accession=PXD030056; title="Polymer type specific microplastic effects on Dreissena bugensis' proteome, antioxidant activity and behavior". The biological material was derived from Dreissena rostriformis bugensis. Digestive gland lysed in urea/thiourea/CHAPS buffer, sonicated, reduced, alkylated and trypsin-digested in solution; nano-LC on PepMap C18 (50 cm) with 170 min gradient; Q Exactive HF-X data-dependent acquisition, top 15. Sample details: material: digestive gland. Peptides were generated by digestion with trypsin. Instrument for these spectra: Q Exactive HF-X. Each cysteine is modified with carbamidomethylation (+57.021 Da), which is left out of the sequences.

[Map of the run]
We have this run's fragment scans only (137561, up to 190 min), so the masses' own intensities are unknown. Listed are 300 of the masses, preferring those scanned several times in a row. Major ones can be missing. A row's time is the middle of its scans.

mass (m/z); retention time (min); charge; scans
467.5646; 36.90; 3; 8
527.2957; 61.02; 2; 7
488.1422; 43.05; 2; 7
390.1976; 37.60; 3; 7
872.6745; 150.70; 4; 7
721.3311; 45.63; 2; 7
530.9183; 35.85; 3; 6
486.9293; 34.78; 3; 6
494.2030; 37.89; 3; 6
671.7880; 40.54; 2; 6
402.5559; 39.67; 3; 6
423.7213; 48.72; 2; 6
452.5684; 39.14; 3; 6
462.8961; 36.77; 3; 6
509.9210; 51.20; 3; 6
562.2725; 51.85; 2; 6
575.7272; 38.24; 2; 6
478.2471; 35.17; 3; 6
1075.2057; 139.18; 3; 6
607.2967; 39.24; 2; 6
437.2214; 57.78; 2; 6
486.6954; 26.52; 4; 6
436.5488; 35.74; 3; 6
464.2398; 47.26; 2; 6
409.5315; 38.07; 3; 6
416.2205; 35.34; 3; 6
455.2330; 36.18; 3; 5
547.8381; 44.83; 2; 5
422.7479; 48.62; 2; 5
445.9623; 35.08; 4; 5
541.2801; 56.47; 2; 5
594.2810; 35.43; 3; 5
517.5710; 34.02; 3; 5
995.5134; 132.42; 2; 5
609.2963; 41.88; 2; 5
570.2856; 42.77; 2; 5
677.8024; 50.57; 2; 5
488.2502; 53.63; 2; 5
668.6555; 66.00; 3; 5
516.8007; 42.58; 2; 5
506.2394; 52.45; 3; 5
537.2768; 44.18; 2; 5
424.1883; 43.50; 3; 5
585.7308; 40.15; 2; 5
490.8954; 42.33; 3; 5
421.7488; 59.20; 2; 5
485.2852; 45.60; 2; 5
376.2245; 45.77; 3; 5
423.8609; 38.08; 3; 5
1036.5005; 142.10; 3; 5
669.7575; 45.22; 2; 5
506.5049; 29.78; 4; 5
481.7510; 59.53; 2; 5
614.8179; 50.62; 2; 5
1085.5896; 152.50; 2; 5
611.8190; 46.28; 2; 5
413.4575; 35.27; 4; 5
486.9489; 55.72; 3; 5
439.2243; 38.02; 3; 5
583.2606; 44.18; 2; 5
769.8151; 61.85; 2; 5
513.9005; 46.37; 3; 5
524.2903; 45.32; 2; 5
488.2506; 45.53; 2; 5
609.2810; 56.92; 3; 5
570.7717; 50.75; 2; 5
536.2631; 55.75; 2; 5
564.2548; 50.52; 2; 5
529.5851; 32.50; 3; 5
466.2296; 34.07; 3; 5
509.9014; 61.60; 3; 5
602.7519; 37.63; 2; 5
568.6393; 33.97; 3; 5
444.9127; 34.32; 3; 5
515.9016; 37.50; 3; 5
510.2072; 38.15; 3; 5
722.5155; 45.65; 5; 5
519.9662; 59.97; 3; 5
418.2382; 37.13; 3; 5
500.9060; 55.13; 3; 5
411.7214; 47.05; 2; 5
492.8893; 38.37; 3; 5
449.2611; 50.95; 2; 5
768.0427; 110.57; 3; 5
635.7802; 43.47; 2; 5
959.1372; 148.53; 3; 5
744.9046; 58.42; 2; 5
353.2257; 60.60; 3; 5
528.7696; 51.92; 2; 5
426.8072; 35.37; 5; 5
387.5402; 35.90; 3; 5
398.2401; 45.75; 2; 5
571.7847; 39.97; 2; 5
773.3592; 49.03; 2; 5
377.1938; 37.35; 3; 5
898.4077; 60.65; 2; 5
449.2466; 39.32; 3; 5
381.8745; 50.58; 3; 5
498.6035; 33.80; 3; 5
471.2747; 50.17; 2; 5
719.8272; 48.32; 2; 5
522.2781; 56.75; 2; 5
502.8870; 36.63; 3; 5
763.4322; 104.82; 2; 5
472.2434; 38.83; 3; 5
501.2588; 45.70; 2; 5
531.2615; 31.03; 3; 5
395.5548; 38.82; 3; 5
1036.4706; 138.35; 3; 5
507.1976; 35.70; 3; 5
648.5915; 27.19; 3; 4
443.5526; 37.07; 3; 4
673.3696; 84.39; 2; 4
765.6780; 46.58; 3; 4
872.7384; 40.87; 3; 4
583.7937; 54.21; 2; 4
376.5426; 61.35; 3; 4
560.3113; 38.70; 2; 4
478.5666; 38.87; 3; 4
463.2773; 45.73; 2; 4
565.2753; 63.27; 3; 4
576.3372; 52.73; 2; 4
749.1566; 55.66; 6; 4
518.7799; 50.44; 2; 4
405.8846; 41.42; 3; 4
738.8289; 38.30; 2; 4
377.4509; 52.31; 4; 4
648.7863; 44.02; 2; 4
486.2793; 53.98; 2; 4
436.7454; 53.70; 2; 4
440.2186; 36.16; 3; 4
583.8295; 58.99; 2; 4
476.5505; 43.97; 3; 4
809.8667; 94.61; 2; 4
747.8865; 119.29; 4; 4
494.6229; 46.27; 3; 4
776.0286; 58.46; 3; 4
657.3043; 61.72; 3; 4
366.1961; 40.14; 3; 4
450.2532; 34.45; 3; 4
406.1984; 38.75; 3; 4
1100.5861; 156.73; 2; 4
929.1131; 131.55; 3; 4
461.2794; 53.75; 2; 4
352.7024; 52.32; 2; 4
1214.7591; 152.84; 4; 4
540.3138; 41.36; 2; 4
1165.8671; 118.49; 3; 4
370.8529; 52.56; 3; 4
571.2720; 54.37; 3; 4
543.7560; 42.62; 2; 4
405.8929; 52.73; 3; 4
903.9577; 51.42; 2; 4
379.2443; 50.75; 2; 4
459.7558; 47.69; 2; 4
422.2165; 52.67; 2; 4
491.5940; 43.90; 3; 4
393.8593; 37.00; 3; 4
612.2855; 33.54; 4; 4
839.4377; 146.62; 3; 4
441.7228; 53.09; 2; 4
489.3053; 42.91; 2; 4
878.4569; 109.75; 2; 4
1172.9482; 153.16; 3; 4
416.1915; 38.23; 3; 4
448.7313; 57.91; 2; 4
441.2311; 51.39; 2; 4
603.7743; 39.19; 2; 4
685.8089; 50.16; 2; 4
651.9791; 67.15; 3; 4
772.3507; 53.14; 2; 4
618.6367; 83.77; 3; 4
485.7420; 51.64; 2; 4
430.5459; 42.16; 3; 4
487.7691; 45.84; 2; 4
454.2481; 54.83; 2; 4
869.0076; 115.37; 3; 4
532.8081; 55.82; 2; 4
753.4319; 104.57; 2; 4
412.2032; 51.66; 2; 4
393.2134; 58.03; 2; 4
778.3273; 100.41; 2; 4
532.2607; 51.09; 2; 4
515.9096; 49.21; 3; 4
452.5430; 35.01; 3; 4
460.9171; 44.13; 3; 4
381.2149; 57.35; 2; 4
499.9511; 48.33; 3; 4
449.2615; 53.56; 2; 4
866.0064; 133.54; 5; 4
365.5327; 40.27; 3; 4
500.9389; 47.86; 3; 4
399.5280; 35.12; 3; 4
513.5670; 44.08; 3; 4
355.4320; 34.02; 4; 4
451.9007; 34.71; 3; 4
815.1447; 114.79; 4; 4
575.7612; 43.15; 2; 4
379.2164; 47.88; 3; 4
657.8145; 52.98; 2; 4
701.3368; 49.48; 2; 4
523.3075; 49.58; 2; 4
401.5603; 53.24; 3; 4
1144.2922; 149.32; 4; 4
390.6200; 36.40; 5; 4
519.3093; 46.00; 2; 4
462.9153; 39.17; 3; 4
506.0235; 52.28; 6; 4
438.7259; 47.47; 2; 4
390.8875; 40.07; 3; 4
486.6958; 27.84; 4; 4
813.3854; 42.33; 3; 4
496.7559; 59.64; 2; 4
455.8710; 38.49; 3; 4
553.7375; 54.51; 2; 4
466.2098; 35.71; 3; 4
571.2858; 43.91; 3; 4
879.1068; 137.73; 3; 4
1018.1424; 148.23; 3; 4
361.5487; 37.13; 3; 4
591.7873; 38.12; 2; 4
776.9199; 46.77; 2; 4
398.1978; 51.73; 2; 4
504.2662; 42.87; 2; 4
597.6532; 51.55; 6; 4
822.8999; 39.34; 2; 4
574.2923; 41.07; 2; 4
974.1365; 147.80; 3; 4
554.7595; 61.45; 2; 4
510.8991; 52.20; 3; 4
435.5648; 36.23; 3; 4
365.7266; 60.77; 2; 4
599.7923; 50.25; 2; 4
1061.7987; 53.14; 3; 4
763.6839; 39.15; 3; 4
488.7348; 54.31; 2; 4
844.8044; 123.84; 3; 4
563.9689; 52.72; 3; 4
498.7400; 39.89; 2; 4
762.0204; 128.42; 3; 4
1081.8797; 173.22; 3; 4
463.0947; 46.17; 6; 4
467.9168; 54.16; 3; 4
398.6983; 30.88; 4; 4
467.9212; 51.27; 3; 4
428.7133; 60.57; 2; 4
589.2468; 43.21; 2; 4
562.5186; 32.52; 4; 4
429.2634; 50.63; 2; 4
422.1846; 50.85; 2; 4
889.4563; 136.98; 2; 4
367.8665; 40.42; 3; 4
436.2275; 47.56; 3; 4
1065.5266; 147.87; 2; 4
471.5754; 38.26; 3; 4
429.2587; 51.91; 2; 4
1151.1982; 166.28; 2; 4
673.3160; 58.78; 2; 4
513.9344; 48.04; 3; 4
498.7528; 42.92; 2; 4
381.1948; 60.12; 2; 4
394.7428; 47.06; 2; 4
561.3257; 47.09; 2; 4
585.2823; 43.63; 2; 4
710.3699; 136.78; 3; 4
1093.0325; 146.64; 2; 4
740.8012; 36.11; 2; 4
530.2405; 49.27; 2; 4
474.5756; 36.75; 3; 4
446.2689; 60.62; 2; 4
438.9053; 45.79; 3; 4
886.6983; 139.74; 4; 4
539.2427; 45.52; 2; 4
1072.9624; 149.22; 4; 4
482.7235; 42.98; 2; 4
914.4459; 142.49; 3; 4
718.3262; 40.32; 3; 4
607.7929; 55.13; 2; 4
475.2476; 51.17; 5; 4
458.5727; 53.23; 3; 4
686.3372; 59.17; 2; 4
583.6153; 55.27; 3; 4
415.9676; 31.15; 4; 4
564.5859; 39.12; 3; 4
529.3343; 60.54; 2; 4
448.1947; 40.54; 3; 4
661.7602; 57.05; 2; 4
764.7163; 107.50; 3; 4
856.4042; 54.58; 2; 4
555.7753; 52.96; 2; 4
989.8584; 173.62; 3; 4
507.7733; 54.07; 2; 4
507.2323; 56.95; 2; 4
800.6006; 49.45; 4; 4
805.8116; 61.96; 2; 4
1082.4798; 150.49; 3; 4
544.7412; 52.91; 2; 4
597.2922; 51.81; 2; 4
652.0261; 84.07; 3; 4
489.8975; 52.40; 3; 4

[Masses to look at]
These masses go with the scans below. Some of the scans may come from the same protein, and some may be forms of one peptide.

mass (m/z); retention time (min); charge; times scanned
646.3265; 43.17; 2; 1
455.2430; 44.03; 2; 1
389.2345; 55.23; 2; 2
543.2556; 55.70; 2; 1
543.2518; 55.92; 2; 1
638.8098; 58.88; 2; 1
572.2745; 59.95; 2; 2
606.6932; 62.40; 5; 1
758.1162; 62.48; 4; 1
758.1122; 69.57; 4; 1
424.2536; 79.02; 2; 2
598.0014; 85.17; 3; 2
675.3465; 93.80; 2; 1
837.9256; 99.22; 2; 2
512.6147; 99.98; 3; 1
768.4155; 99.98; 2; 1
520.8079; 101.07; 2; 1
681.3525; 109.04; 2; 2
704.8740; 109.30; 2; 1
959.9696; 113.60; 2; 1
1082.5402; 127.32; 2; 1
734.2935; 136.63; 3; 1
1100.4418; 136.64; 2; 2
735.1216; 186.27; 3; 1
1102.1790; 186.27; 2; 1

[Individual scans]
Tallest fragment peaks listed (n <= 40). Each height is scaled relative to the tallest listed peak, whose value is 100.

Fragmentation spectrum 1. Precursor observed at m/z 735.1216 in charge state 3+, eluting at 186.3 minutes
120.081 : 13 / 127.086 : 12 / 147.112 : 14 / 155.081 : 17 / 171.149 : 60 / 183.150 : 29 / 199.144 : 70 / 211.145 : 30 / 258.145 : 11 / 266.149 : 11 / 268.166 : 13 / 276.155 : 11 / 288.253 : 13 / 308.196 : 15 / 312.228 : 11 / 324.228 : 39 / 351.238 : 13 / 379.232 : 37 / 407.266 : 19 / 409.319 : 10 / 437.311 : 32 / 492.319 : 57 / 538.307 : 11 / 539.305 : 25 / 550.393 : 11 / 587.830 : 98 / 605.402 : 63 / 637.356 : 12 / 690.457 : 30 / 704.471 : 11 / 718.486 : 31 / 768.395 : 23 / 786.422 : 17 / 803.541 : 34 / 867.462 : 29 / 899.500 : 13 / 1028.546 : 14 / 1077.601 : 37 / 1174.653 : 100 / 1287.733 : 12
Candidate: VVLPAPILIIPPIVMTFLEK - 99%
Peak identities: 120.08 = immonium F; 147.11 = y1+; 171.15 = a2+; 183.15 = int(LP-CO); 199.14 = b2+; 211.15 = int(LP); 258.15 = y2-H2O+; 266.15 = int(PAP); 276.16 = y2+; 308.20 = int(IPP); 312.23 = b3+; 324.23 = int(PIL); 379.23 = int(LPAP); 407.27 = int(PPIV); 437.31 = int(PILI); 492.32 = int(PAPIL); 538.31 = int(PPIVM); 539.31 = y9++; 550.39 = int(PILII); 587.83 = y10++; 605.40 = int(PAPILI); 637.36 = y5+; 690.46 = b7+; 768.40 = y6+; 803.54 = b8+; 867.46 = y7+; 1077.60 = y9+; 1174.65 = y10+; 1287.73 = y11+

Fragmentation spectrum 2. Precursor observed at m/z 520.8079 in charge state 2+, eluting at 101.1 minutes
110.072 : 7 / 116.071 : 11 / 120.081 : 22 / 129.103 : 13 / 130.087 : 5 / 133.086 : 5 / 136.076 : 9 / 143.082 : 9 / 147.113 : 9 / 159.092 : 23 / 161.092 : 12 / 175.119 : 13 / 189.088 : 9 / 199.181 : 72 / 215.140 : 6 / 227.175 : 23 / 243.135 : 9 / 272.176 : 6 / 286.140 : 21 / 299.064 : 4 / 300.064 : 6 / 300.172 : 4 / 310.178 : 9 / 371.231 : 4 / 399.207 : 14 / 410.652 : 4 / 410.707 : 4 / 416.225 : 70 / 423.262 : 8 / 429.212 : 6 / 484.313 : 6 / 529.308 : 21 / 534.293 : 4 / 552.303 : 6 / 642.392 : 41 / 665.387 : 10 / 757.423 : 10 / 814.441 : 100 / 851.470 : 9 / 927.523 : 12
Candidate: LLGDLIPGSR - 99%
Peak identities: 175.12 = y1+; 199.18 = a2+; 227.18 = b2+; 286.14 = int(LGD); 399.21 = y8-NH3++; 416.23 = y4+; 529.31 = y5+; 642.39 = y6+; 757.42 = y7+; 814.44 = y8+; 927.52 = y9+

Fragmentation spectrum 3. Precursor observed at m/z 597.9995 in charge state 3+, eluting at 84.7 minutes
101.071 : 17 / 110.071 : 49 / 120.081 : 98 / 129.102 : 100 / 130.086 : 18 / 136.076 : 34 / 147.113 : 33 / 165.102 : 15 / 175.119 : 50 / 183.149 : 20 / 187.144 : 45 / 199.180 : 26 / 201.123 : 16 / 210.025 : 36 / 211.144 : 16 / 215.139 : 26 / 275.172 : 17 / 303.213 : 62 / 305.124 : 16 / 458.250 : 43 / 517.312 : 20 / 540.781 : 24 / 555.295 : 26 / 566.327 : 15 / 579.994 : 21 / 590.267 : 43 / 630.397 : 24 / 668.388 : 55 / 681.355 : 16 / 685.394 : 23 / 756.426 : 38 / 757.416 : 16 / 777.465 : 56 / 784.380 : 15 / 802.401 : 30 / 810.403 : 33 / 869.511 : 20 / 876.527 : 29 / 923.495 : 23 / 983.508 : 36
Candidate: KLQDSIALLEDYKQK - 99%
Peak identities: 101.07 = immonium Q; 129.10 = y1-H2O+; 130.09 = y1-NH3+; 136.08 = immonium Y; 147.11 = y1+; 275.17 = y2+; 566.33 = y4+; 681.36 = y5+; 685.39 = b6+; 756.43 = b7+; 810.40 = y6+; 869.51 = b8+; 923.50 = y7+

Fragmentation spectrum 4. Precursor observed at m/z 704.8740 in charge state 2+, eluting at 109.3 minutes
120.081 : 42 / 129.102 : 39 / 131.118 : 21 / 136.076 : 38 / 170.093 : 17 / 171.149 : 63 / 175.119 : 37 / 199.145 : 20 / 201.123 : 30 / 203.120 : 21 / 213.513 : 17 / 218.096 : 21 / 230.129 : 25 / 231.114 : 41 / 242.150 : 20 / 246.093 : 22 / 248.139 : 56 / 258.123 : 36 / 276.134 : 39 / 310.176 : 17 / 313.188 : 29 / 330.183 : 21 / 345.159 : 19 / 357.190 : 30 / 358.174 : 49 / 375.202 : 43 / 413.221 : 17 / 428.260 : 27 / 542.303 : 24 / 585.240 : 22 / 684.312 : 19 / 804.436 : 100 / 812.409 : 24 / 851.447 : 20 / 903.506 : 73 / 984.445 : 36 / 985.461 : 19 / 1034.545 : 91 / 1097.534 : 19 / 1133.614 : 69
Candidate: LQDSIALLEDYK picked at isotope +1 - 40%
Peak identities: 129.10 = y1-H2O+; 136.08 = immonium Y; 242.15 = b2+; 310.18 = y2+; 851.45 = y7+; 1034.55 = y9-NH3+

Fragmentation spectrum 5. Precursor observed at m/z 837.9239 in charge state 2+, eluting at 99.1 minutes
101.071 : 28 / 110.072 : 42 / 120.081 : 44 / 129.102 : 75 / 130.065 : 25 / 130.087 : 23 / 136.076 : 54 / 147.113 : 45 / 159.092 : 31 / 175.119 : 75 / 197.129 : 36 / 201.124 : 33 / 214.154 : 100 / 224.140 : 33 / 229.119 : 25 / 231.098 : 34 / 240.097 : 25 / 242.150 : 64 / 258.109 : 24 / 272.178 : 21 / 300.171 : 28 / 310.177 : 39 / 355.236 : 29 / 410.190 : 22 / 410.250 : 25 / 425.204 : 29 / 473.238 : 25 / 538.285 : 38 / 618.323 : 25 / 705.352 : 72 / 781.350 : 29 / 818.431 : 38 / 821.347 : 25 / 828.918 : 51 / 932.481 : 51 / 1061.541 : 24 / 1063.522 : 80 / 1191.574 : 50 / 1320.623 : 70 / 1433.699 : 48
Candidate: QLIEQMNLSSIQDR - 99%
Peak identities: 101.07 = a1+; 175.12 = y1+; 201.12 = int(LS); 214.15 = a2+; 224.14 = b2-H2O+; 240.10 = int(EQ-H2O); 242.15 = b2+; 258.11 = int(EQ); 355.24 = b3+; 618.32 = y5+; 705.35 = y6+; 818.43 = y7+; 828.92 = prec-H2O++; 932.48 = y8+; 1063.52 = y9+; 1191.57 = y10+; 1320.62 = y11+; 1433.70 = y12+

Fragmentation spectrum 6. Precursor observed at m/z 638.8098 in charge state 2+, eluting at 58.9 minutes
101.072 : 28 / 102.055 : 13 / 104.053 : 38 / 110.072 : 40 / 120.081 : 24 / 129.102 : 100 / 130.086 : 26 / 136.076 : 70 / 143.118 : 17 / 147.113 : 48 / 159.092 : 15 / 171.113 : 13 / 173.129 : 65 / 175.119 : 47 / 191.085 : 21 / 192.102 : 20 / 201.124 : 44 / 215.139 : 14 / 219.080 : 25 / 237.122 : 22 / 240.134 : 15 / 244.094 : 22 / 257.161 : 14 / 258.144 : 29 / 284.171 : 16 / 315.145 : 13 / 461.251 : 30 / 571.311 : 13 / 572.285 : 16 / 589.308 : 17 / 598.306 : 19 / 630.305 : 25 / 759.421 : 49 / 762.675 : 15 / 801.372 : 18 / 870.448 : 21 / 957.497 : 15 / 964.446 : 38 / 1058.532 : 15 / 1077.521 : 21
Candidate: MSGNQGLQWQK - 99%
Peak identities: 101.07 = immonium Q; 104.05 = immonium M; 129.10 = y1-H2O+; 130.09 = y1-NH3+; 147.11 = y1+; 159.09 = immonium W; 191.09 = a2+; 219.08 = b2+; 257.16 = y2-H2O+; 258.14 = y2-NH3+; 461.25 = y3+; 572.29 = y4-NH3+; 589.31 = y4+; 759.42 = y6+; 870.45 = y7-NH3+; 1058.53 = y9+

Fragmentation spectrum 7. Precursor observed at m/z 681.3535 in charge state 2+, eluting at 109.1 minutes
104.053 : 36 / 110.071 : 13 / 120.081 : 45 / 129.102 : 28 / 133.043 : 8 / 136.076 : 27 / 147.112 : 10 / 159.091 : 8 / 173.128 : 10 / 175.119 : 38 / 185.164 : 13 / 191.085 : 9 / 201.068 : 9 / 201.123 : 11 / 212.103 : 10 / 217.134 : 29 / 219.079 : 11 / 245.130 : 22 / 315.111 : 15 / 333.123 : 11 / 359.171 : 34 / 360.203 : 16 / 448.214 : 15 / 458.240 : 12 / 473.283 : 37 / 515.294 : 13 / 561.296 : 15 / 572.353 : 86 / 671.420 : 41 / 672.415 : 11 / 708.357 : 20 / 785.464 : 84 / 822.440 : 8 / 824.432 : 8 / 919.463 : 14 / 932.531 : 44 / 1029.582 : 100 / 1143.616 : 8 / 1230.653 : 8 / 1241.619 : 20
Candidate: MSNPFNVVINAR - 99%
Peak identities: 104.05 = immonium M; 120.08 = immonium F; 175.12 = y1+; 191.09 = a2+; 201.07 = b2-H2O+; 212.10 = int(NP); 217.13 = int(PF-CO); 219.08 = b2+; 245.13 = int(PF); 315.11 = b3-H2O+; 333.12 = b3+; 359.17 = int(NPF); 360.20 = y3+; 458.24 = int(PFNV); 473.28 = y4+; 515.29 = y9++; 572.35 = y5+; 671.42 = y6+; 785.46 = y7+; 932.53 = y8+; 1029.58 = y9+; 1143.62 = y10+; 1230.65 = y11+

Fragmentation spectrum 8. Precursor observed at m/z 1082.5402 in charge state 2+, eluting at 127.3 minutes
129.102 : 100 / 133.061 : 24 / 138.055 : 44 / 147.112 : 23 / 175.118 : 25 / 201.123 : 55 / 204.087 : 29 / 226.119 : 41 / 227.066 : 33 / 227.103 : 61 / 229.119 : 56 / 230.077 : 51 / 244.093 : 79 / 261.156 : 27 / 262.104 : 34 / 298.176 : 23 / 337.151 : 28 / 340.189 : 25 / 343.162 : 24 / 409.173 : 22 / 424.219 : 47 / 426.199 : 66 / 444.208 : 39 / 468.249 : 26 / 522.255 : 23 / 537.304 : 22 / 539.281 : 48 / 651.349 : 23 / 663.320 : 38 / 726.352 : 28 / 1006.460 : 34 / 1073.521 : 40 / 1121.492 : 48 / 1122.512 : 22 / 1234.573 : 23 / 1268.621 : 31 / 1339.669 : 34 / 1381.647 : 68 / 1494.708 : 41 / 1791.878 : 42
Candidate: DLEPEIQAATSEETLIYNK - 90%
Peak identities: 129.10 = y1-H2O+; 147.11 = y1+; 201.12 = a2+; 229.12 = b2+; 261.16 = y2+; 340.19 = int(LEP); 424.22 = y3+; 537.30 = y4+; 539.28 = int(PEIQA); 1073.52 = prec-H2O++; 1268.62 = y11+; 1339.67 = y12+
Probably mixed in: ENKPSIIFIDEVDALCGSR (2+), giving 175.12 = y1+; 244.09 = b2+; 663.32 = y6+; 1006.46 = y9+; 1121.49 = y10+; 1234.57 = y11+; 1381.65 = y12+

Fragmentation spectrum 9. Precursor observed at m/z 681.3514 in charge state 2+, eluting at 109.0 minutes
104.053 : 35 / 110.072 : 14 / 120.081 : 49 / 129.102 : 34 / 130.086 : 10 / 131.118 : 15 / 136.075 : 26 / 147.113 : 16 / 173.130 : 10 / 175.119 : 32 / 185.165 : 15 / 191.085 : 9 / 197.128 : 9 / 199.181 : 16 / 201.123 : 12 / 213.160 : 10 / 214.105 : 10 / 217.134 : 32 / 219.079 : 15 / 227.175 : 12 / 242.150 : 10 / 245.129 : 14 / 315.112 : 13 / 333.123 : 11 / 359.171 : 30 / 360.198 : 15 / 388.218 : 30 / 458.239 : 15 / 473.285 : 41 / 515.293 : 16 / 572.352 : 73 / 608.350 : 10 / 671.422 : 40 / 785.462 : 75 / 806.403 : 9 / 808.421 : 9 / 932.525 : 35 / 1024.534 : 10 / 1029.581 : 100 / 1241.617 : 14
The same precursor as scan 7 and at about the same time. Shared peaks include that scan's y3+, y4+, y5+, y6+, y7+, y8+, y9+ and y9++.
Candidate: MSNPFNVVINAR - 99%
Peak identities: 104.05 = immonium M; 120.08 = immonium F; 175.12 = y1+; 185.17 = int(VI-CO); 191.09 = a2+; 213.16 = int(VI); 217.13 = int(PF-CO); 219.08 = b2+; 245.13 = int(PF); 315.11 = b3-H2O+; 333.12 = b3+; 359.17 = int(NPF); 360.20 = y3+; 458.24 = int(PFNV); 473.29 = y4+; 515.29 = y9++; 572.35 = y5+; 671.42 = y6+; 785.46 = y7+; 932.53 = y8+; 1029.58 = y9+

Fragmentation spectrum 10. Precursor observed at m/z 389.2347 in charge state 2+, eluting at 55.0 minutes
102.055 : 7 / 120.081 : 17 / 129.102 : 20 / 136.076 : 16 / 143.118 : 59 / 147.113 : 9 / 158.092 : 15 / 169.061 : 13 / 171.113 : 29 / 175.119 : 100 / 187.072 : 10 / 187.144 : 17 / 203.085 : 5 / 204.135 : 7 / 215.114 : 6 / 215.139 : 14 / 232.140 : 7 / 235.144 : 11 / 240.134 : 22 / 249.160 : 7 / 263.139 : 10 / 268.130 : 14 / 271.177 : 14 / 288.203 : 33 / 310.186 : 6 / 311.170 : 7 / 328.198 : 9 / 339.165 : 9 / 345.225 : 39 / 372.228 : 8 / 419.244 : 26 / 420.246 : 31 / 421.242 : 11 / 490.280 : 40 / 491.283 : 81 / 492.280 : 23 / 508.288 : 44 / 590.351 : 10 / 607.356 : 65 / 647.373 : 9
Candidate: AVVYIGR - 95%
Peak identities: 136.08 = immonium Y; 143.12 = a2+; 158.09 = y1-NH3+; 171.11 = b2+; 175.12 = y1+; 215.11 = y2-NH3+; 232.14 = y2+; 235.14 = int(VY-CO); 263.14 = int(VY); 328.20 = y3-NH3+; 345.23 = y3+; 490.28 = y4-H2O+; 508.29 = y4+; 607.36 = y5+

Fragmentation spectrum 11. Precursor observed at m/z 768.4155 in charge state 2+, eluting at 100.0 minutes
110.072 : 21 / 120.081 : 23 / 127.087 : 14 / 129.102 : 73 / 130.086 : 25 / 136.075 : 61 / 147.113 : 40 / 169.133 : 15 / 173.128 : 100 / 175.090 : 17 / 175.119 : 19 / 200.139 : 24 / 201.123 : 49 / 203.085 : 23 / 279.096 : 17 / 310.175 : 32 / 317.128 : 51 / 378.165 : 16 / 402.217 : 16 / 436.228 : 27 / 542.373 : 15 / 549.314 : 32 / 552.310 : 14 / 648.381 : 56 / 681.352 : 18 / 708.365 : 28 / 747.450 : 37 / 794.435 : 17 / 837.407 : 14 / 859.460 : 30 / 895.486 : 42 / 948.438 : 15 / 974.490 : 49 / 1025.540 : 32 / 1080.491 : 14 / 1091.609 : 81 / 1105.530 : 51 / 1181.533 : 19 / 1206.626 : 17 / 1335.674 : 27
Candidate: KLQDSIALLEDYK - 60%
Peak identities: 129.10 = y1-H2O+; 130.09 = y1-NH3+; 136.08 = immonium Y; 147.11 = y1+; 310.18 = y2+
Probably mixed in: GAHGIIVVYDVTDQESFNNVK (3+), giving 436.23 = b5+; 549.31 = b6+; 648.38 = b7+; 708.37 = y6+; 747.45 = b8+; 837.41 = y7+; 1025.54 = b10+; 1080.49 = y9+

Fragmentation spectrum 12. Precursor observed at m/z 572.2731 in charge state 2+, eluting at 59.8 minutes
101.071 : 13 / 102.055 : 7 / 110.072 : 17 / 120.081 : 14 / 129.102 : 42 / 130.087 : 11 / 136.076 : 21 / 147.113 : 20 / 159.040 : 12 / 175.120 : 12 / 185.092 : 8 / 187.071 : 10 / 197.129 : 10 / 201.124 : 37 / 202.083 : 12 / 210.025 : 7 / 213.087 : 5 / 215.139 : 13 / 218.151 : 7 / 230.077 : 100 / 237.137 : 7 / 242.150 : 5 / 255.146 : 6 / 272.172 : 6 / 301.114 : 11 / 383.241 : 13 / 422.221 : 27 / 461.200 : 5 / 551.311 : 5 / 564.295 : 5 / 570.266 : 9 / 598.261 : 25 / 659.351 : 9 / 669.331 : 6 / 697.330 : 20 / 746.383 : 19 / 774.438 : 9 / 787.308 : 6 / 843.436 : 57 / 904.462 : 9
Candidate: unidentified

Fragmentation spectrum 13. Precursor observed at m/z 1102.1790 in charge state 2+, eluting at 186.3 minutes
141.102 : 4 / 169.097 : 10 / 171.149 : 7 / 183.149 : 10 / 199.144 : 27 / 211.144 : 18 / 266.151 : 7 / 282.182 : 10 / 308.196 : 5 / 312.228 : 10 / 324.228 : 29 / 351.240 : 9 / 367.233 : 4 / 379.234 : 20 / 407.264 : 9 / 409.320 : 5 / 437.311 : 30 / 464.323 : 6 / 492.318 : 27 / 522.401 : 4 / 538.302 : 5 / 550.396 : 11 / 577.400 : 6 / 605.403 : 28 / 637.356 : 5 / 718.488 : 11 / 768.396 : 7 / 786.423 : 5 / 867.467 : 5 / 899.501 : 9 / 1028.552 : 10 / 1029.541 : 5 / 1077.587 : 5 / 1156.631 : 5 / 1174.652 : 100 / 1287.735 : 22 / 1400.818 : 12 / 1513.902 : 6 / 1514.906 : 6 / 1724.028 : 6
The same neutral mass as scan 1, at another charge and at about the same time. Shared peaks include scan 1's b2+, b3+, y5+, y6+, y7+, y9+, y10+ and y11+.
Candidate: VVLPAPILIIPPIVMTFLEK - 99%
Peak identities: 141.10 = int(PA-CO); 169.10 = int(PA); 171.15 = a2+; 183.15 = int(LP-CO); 199.14 = b2+; 211.14 = int(LP); 266.15 = int(PAP); 282.18 = int(LPA); 308.20 = int(IPP); 312.23 = b3+; 324.23 = int(PIL); 379.23 = int(LPAP); 407.26 = int(PPIV); 437.31 = int(PILI); 492.32 = int(PAPIL); 538.30 = int(PPIVM); 550.40 = int(PILII); 605.40 = int(PAPILI); 637.36 = y5+; 768.40 = y6+; 867.47 = y7+; 1077.59 = y9+; 1156.63 = y10-H2O+; 1174.65 = y10+; 1287.74 = y11+; 1400.82 = y12+; 1513.90 = y13+; 1514.91 = y13+ isotope; 1724.03 = y15+

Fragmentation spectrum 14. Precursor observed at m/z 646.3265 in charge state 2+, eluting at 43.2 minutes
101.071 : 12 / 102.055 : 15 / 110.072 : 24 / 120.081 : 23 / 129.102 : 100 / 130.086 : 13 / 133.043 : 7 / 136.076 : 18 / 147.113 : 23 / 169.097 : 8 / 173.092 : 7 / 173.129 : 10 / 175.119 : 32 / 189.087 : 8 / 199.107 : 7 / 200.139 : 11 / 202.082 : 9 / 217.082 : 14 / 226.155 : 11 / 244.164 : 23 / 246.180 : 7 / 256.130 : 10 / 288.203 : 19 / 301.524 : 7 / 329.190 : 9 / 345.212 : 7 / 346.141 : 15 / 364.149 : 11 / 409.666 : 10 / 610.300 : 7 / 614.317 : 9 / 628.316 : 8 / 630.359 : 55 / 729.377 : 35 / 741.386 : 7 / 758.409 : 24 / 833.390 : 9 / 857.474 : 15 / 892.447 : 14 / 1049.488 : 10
Candidate: unassigned

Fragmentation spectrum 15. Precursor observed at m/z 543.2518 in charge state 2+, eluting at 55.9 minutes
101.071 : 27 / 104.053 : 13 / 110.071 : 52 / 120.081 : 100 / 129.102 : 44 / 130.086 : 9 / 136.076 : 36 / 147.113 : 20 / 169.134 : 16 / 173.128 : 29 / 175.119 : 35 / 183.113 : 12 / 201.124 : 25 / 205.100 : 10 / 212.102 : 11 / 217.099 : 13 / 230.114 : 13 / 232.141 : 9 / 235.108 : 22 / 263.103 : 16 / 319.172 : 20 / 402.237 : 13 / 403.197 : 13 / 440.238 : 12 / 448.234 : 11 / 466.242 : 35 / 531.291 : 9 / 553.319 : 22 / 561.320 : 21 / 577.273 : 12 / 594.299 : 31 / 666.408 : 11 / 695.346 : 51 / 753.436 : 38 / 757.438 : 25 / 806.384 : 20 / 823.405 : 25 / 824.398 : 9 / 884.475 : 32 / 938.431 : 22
Candidate: FDQTQFSGR - 99%
Peak identities: 101.07 = immonium Q; 120.08 = immonium F; 175.12 = y1+; 212.10 = int(QT-H2O); 230.11 = int(QT); 232.14 = y2+; 235.11 = a2+; 263.10 = b2+; 319.17 = y3+; 403.20 = y7-H2O++; 448.23 = y4-H2O+; 466.24 = y4+; 577.27 = y5-NH3+; 594.30 = y5+; 695.35 = y6+; 806.38 = y7-NH3+; 823.41 = y7+; 938.43 = y8+

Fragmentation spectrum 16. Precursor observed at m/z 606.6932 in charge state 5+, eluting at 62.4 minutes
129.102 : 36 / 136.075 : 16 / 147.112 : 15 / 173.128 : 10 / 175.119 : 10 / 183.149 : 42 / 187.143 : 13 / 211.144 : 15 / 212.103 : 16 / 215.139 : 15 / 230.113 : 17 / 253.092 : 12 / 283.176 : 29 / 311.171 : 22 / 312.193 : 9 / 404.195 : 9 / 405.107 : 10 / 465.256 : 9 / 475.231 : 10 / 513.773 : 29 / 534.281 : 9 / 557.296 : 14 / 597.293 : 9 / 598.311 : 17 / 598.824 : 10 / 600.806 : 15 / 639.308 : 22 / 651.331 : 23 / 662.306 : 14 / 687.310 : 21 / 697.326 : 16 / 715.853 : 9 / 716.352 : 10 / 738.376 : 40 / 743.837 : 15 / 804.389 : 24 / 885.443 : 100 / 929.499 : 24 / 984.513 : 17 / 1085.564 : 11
Candidate: DHTLNSANGHYLYIETSSPQRP(+15.99)GQTAR - 35%
Peak identities: 136.08 = immonium Y; 175.12 = y1+; 253.09 = b2+; 465.26 = y8++; 513.77 = y9++; 557.30 = y10++; 600.81 = y11++; 651.33 = y12++; 662.31 = b12++; 715.85 = y13++; 716.35 = y13++ isotope; 743.84 = b13++; 929.50 = y8+

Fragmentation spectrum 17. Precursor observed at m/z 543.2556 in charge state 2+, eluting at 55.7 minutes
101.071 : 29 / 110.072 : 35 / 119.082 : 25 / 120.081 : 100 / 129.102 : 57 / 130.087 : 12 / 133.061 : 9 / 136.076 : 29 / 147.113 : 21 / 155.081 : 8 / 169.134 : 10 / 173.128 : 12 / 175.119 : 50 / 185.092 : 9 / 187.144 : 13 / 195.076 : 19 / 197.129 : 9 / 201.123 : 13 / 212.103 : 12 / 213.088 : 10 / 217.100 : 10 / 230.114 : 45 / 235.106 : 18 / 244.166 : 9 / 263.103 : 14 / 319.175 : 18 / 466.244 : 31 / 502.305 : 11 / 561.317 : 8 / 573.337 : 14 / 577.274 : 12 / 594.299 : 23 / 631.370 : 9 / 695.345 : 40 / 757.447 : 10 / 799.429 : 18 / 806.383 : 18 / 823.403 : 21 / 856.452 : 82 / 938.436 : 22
The same precursor as scan 15 and at about the same time. Recurring here: that scan's b2+, y1+, y3+, y4+, y5+, y6+, y7+ and y8+.
Candidate: FDQTQFSGR - 99%
Peak identities: 101.07 = immonium Q; 120.08 = immonium F; 175.12 = y1+; 212.10 = int(QT-H2O); 230.11 = int(QT); 235.11 = a2+; 263.10 = b2+; 319.18 = y3+; 466.24 = y4+; 577.27 = y5-NH3+; 594.30 = y5+; 695.35 = y6+; 806.38 = y7-NH3+; 823.40 = y7+; 938.44 = y8+

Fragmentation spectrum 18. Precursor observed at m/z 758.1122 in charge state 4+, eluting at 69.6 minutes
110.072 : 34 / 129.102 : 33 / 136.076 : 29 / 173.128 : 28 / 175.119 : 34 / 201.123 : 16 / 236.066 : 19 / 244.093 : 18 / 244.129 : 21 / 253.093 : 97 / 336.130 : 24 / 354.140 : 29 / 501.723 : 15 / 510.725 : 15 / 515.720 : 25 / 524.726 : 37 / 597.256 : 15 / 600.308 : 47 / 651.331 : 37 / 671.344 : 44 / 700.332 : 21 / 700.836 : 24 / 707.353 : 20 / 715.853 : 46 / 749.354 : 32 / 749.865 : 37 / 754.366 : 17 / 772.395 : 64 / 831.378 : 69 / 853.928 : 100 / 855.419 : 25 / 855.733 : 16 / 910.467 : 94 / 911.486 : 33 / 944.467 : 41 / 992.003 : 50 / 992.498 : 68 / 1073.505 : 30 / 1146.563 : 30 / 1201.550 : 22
Candidate: DHTLNSANGHYLYIETSSPQRP(+15.99)GQTAR - 35%
Peak identities: 110.07 = immonium H; 136.08 = immonium Y; 175.12 = y1+; 253.09 = b2+; 336.13 = b3-H2O+; 354.14 = b3+; 515.72 = b10-NH3++; 597.26 = b11-NH3++; 651.33 = y12++; 707.35 = y18+++; 715.85 = y13++; 772.40 = y14++; 853.93 = y15++; 910.47 = y16++; 911.49 = y8-H2O+; 992.00 = y17++; 992.50 = y17++ isotope

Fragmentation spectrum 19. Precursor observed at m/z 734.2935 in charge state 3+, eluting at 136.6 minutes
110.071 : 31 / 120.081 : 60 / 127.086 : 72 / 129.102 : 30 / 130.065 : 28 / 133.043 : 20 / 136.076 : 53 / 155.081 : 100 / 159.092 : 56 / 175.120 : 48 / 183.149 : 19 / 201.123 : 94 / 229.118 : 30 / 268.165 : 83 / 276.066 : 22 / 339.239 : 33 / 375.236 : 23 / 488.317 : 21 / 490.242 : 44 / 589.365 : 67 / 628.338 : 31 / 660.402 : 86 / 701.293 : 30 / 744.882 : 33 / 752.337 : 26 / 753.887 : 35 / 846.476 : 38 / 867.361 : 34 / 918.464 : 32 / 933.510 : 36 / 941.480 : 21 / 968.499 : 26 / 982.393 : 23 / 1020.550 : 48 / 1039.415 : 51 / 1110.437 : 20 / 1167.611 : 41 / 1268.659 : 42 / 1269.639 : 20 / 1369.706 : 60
Candidate: DLCDWTNANAGDDFDWER picked at isotope +1 - 85%
Peak identities: 120.08 = immonium F; 133.04 = immonium C(cam); 159.09 = immonium W; 175.12 = y1+; 201.12 = a2+; 229.12 = b2+; 490.24 = y3+; 752.34 = y5+; 867.36 = y6+; 982.39 = y7+; 1039.42 = y8+

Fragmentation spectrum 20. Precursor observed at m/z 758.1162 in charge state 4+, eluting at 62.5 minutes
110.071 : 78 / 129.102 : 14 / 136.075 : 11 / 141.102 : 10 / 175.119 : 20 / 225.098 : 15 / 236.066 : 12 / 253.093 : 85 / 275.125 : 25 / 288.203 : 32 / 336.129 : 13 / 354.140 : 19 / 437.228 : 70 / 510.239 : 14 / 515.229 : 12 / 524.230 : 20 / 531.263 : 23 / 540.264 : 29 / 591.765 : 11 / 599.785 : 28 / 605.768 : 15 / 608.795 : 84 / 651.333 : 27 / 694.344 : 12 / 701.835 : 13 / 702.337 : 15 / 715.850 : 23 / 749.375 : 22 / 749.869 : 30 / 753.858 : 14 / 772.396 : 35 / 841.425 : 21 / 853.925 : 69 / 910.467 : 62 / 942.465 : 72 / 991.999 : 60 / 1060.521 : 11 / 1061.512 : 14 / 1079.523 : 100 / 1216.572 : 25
Candidate: DHTLNSANGHYLYIETSSPQRP(+15.99)GQTAR - 35%
Peak identities: 110.07 = immonium H; 136.08 = immonium Y; 175.12 = y1+; 225.10 = a2+; 253.09 = b2+; 336.13 = b3-H2O+; 354.14 = b3+; 515.23 = b10-H2O++; 524.23 = b10++; 605.77 = b11++; 651.33 = y12++; 715.85 = y13++; 753.86 = prec-NH3++++; 772.40 = y14++; 853.93 = y15++; 910.47 = y16++; 992.00 = y17++; 1060.52 = y18++; 1216.57 = y22-NH3++

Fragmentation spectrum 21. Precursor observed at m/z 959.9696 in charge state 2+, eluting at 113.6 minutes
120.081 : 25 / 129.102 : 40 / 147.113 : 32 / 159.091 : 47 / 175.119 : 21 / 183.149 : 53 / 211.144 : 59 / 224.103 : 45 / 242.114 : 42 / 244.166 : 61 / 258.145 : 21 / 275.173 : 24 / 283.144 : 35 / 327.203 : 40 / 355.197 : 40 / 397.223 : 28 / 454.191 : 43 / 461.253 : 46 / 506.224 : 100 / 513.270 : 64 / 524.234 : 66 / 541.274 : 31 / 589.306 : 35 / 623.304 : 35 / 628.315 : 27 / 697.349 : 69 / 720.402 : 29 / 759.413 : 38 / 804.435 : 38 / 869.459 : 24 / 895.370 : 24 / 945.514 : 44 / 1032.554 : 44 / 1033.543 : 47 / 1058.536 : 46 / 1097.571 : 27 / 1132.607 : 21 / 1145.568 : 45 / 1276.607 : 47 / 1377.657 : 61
Candidate: GSPLWTMSGNQGLQWQK picked at isotope +1 - 99%
Peak identities: 129.10 = y1-H2O+; 147.11 = y1+; 159.09 = immonium W; 224.10 = b3-H2O+; 242.11 = b3+; 258.15 = y2-NH3+; 275.17 = y2+; 327.20 = a4+; 355.20 = b4+; 397.22 = int(PLW); 461.25 = y3+; 541.27 = b5+; 589.31 = y4+; 759.41 = y6+; 1058.54 = y9+; 1145.57 = y10+; 1276.61 = y11+; 1377.66 = y12+

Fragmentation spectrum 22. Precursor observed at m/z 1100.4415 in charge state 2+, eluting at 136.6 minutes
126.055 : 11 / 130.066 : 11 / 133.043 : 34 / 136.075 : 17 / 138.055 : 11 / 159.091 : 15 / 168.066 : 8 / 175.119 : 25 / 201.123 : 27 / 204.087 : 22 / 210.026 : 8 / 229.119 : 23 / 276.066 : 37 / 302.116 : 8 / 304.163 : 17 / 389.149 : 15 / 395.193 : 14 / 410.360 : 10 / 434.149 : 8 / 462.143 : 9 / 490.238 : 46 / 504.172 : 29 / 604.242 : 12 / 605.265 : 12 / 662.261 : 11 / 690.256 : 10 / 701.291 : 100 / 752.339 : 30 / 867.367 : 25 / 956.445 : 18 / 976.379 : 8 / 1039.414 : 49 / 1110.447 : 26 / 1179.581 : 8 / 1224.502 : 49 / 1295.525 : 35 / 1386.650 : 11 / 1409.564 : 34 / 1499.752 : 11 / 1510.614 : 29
Candidate: DLCDWTNANAGDDFDWER - 99%
Peak identities: 133.04 = immonium C(cam); 159.09 = immonium W; 175.12 = y1+; 201.12 = a2+; 229.12 = b2+; 276.07 = int(CD); 302.12 = int(DW); 304.16 = y2+; 389.15 = b3+; 462.14 = int(CDW); 490.24 = y3+; 504.17 = b4+; 604.24 = y10-NH3++; 605.27 = y4+; 662.26 = a5+; 690.26 = b5+; 752.34 = y5+; 867.37 = y6+; 976.38 = b8+; 1039.41 = y8+; 1110.45 = y9+; 1224.50 = y10+; 1295.53 = y11+; 1409.56 = y12+; 1510.61 = y13+

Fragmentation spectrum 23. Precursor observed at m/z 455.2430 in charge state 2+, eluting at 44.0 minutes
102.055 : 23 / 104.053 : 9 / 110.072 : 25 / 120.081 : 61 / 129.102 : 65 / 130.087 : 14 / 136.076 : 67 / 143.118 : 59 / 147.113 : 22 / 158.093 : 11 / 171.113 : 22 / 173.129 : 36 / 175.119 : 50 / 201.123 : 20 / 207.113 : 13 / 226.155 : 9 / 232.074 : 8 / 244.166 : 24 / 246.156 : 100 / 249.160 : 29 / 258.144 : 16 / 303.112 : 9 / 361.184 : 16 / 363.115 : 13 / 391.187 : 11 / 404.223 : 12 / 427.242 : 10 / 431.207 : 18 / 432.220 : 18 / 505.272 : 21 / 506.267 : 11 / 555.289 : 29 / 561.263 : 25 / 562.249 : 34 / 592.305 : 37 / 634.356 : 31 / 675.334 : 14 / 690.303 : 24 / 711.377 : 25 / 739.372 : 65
Candidate: AVFSTAGTR - 99%
Peak identities: 120.08 = immonium F; 143.12 = a2+; 158.09 = y1-NH3+; 171.11 = b2+; 175.12 = y1+; 361.18 = y7-H2O++; 404.22 = y4+; 505.27 = y5+; 592.31 = y6+; 739.37 = y7+

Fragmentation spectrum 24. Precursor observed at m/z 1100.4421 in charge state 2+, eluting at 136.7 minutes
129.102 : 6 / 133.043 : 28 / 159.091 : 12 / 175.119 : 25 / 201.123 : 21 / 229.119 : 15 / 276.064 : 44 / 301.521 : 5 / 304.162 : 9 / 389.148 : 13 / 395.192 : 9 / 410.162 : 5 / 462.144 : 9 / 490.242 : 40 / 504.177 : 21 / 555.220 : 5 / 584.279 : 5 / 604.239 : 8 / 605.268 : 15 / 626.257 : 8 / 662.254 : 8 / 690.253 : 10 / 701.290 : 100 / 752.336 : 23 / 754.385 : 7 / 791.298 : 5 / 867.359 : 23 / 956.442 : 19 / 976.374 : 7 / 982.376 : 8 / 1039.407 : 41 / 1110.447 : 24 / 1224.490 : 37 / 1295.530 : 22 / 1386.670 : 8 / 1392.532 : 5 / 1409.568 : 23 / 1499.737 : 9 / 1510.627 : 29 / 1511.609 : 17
Same precursor as scan 22 and at about the same time. Shared peaks include scan 22's y5+, y6+, y8+, y9+, y10+, y11+, y12+ and y13+.
Candidate: DLCDWTNANAGDDFDWER - 99%
Peak identities: 133.04 = immonium C(cam); 159.09 = immonium W; 175.12 = y1+; 201.12 = a2+; 229.12 = b2+; 276.06 = int(CD); 304.16 = y2+; 389.15 = b3+; 462.14 = int(CDW); 490.24 = y3+; 504.18 = b4+; 604.24 = y10-NH3++; 605.27 = y4+; 690.25 = b5+; 752.34 = y5+; 791.30 = b6+; 867.36 = y6+; 976.37 = b8+; 982.38 = y7+; 1039.41 = y8+; 1110.45 = y9+; 1224.49 = y10+; 1295.53 = y11+; 1392.53 = y12-NH3+; 1409.57 = y12+; 1510.63 = y13+

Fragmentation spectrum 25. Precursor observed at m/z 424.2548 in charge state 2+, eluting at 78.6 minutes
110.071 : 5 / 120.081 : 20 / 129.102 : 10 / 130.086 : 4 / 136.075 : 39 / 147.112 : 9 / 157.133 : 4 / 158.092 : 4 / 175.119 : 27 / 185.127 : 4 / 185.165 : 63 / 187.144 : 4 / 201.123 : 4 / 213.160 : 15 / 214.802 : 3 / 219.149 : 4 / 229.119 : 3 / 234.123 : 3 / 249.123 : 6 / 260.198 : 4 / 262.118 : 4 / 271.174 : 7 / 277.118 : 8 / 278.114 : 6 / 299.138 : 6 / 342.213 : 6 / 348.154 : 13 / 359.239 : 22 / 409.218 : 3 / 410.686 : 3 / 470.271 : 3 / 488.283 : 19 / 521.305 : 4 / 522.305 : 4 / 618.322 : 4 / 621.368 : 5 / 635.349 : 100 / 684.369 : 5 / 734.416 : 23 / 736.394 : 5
Candidate: IVFEAIR - 90%
Peak identities: 120.08 = immonium F; 157.13 = int(AI-CO); 158.09 = y1-NH3+; 175.12 = y1+; 185.13 = int(AI); 185.17 = a2+; 213.16 = b2+; 249.12 = int(FE-CO); 271.17 = y2-NH3+; 277.12 = int(FE); 342.21 = b3-H2O+; 348.15 = int(FEA); 359.24 = y3+; 470.27 = y4-H2O+; 488.28 = y4+; 618.32 = y5-NH3+; 635.35 = y5+; 734.42 = y6+

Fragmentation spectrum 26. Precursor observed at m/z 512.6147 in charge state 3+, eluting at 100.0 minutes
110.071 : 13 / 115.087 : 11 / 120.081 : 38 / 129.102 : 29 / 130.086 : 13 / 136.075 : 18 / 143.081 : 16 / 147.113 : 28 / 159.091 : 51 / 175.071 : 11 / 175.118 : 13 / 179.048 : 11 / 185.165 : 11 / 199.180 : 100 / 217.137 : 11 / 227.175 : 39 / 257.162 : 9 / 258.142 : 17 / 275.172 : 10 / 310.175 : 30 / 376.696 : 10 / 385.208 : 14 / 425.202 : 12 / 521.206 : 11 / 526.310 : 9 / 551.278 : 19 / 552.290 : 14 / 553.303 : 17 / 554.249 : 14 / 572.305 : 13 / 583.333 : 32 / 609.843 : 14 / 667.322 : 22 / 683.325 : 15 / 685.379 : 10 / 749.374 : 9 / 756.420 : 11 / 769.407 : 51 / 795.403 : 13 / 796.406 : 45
Relative to scan 3, this peptide measures about 256.15 Da lighter. Recurring here: scan 3's b6+, b7+ and y1+. Moved by the same mass: scan 3's y4+ to 310.18 (y2+ here), y5+ to 425.20 (y3+ here), y6+ to 554.25 (y4+ here).
Candidate: KLQDSIALLEDYK - 99%
Peak identities: 129.10 = y1-H2O+; 130.09 = y1-NH3+; 136.08 = immonium Y; 147.11 = y1+; 310.18 = y2+; 425.20 = y3+; 554.25 = y4+; 572.31 = b5+; 667.32 = y5+; 685.38 = b6+; 756.42 = b7+

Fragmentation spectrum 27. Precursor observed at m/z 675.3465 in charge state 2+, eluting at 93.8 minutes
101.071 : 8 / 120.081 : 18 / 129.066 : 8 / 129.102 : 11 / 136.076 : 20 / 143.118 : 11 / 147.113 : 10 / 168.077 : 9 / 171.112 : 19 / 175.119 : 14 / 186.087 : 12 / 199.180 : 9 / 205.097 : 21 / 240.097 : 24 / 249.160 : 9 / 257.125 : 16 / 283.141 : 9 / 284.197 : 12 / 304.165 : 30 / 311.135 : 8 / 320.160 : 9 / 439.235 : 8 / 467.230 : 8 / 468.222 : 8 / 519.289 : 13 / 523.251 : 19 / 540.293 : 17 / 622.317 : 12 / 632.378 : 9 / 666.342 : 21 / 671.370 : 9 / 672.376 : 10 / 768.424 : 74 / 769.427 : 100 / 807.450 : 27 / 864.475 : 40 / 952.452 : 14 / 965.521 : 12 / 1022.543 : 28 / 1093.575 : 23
Candidate: QGAAGTGPGIFFAR - 90%
Peak identities: 101.07 = a1+; 120.08 = immonium F; 168.08 = b2-H2O+; 175.12 = y1+; 186.09 = b2+; 240.10 = b3-NH3+; 257.13 = b3+; 311.14 = b4-NH3+; 468.22 = b6-H2O+; 540.29 = y4+; 666.34 = prec-H2O++; 807.45 = y7+; 864.48 = y8+; 965.52 = y9+; 1022.54 = y10+; 1093.58 = y11+
Probably mixed in: FGVYIPPQAEVK (2+), giving 147.11 = y1+; 205.10 = b2+; 304.17 = b3+; 467.23 = b4+; 671.37 = y6+; 768.42 = y7+

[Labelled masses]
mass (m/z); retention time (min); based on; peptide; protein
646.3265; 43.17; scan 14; no label; -
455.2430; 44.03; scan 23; AVFSTAGTR; Sidoreflexin (A0A9D4IVV3)
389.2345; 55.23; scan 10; AVVYIGR; MAM domain-containing protein (A0A9D4N275)
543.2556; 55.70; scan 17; FDQTQFSGR; Sidoreflexin (A0A9D4IVV3)
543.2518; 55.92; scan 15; FDQTQFSGR; Sidoreflexin (A0A9D4IVV3)
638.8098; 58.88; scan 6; MSGNQGLQWQK; MAM domain-containing protein (A0A9D4N275)
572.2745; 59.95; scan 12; no label; -
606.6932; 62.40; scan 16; DHTLNSANGHYLYIETSSPQRP(+15.99)GQTAR (only a guess); MAM domain-containing protein (A0A9D4N275), if the peptide is right
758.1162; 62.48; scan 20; DHTLNSANGHYLYIETSSPQRP(+15.99)GQTAR (only a guess); MAM domain-containing protein (A0A9D4N275), if the peptide is right
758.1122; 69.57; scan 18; DHTLNSANGHYLYIETSSPQRP(+15.99)GQTAR (only a guess); MAM domain-containing protein (A0A9D4N275), if the peptide is right
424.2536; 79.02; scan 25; IVFEAIR; MAM domain-containing protein (A0A9D4N275)
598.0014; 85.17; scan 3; KLQDSIALLEDYKQK; Sidoreflexin (A0A9D4IVV3)
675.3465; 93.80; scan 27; QGAAGTGPGIFFAR; Collagen IV NC1 domain-containing protein (A0A9D4G554)
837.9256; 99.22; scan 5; QLIEQMNLSSIQDR; Uncharacterized protein (A0A9D4GGW1)
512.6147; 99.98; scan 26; KLQDSIALLEDYK; Sidoreflexin (A0A9D4IVV3)
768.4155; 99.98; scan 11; KLQDSIALLEDYK (uncertain); Sidoreflexin (A0A9D4IVV3), if the peptide is right
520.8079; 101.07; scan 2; LLGDLIPGSR; Collagen IV NC1 domain-containing protein (A0A9D4G554)
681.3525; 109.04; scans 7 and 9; MSNPFNVVINAR; MAM domain-containing protein (A0A9D4N275)
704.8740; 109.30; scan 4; LQDSIALLEDYK picked at isotope +1 (only a guess); Sidoreflexin (A0A9D4IVV3), if the peptide is right
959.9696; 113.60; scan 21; GSPLWTMSGNQGLQWQK picked at isotope +1; MAM domain-containing protein (A0A9D4N275)
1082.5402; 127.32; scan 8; DLEPEIQAATSEETLIYNK; Sidoreflexin (A0A9D4IVV3)
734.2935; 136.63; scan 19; DLCDWTNANAGDDFDWER picked at isotope +1; MAM domain-containing protein (A0A9D4N275)
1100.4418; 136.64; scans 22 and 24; DLCDWTNANAGDDFDWER; MAM domain-containing protein (A0A9D4N275)
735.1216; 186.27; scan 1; VVLPAPILIIPPIVMTFLEK; Sidoreflexin (A0A9D4IVV3)
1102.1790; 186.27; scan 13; VVLPAPILIIPPIVMTFLEK; Sidoreflexin (A0A9D4IVV3)

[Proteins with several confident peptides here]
- Scans 1, 3, 8, 13, 15, 17, 23 and 26: 6 peptides of Sidoreflexin (DPMN_164684, A0A9D4IVV3, Dreissena polymorpha). These scans cover residues 13-21, 40-54, 229-257 and 301-319 of its 321 residues. Scans 4 and 11 may belong here too.
- Scans 2 and 27: 2 peptides of Collagen IV NC1 domain-containing protein (DPMN_136100, A0A9D4G554, Dreissena polymorpha). These scans cover residues 242-251 and 944-957 of its 994 residues.
- Scans 6, 7, 9, 10, 19, 21, 22, 24 and 25: 6 peptides of MAM domain-containing protein (DPMN_011739, A0A9D4N275, Dreissena polymorpha). These scans cover residues 20-36, 86-103, 215-221 and 403-421 of its 611 residues. Scans 16, 18 and 20 may belong here too.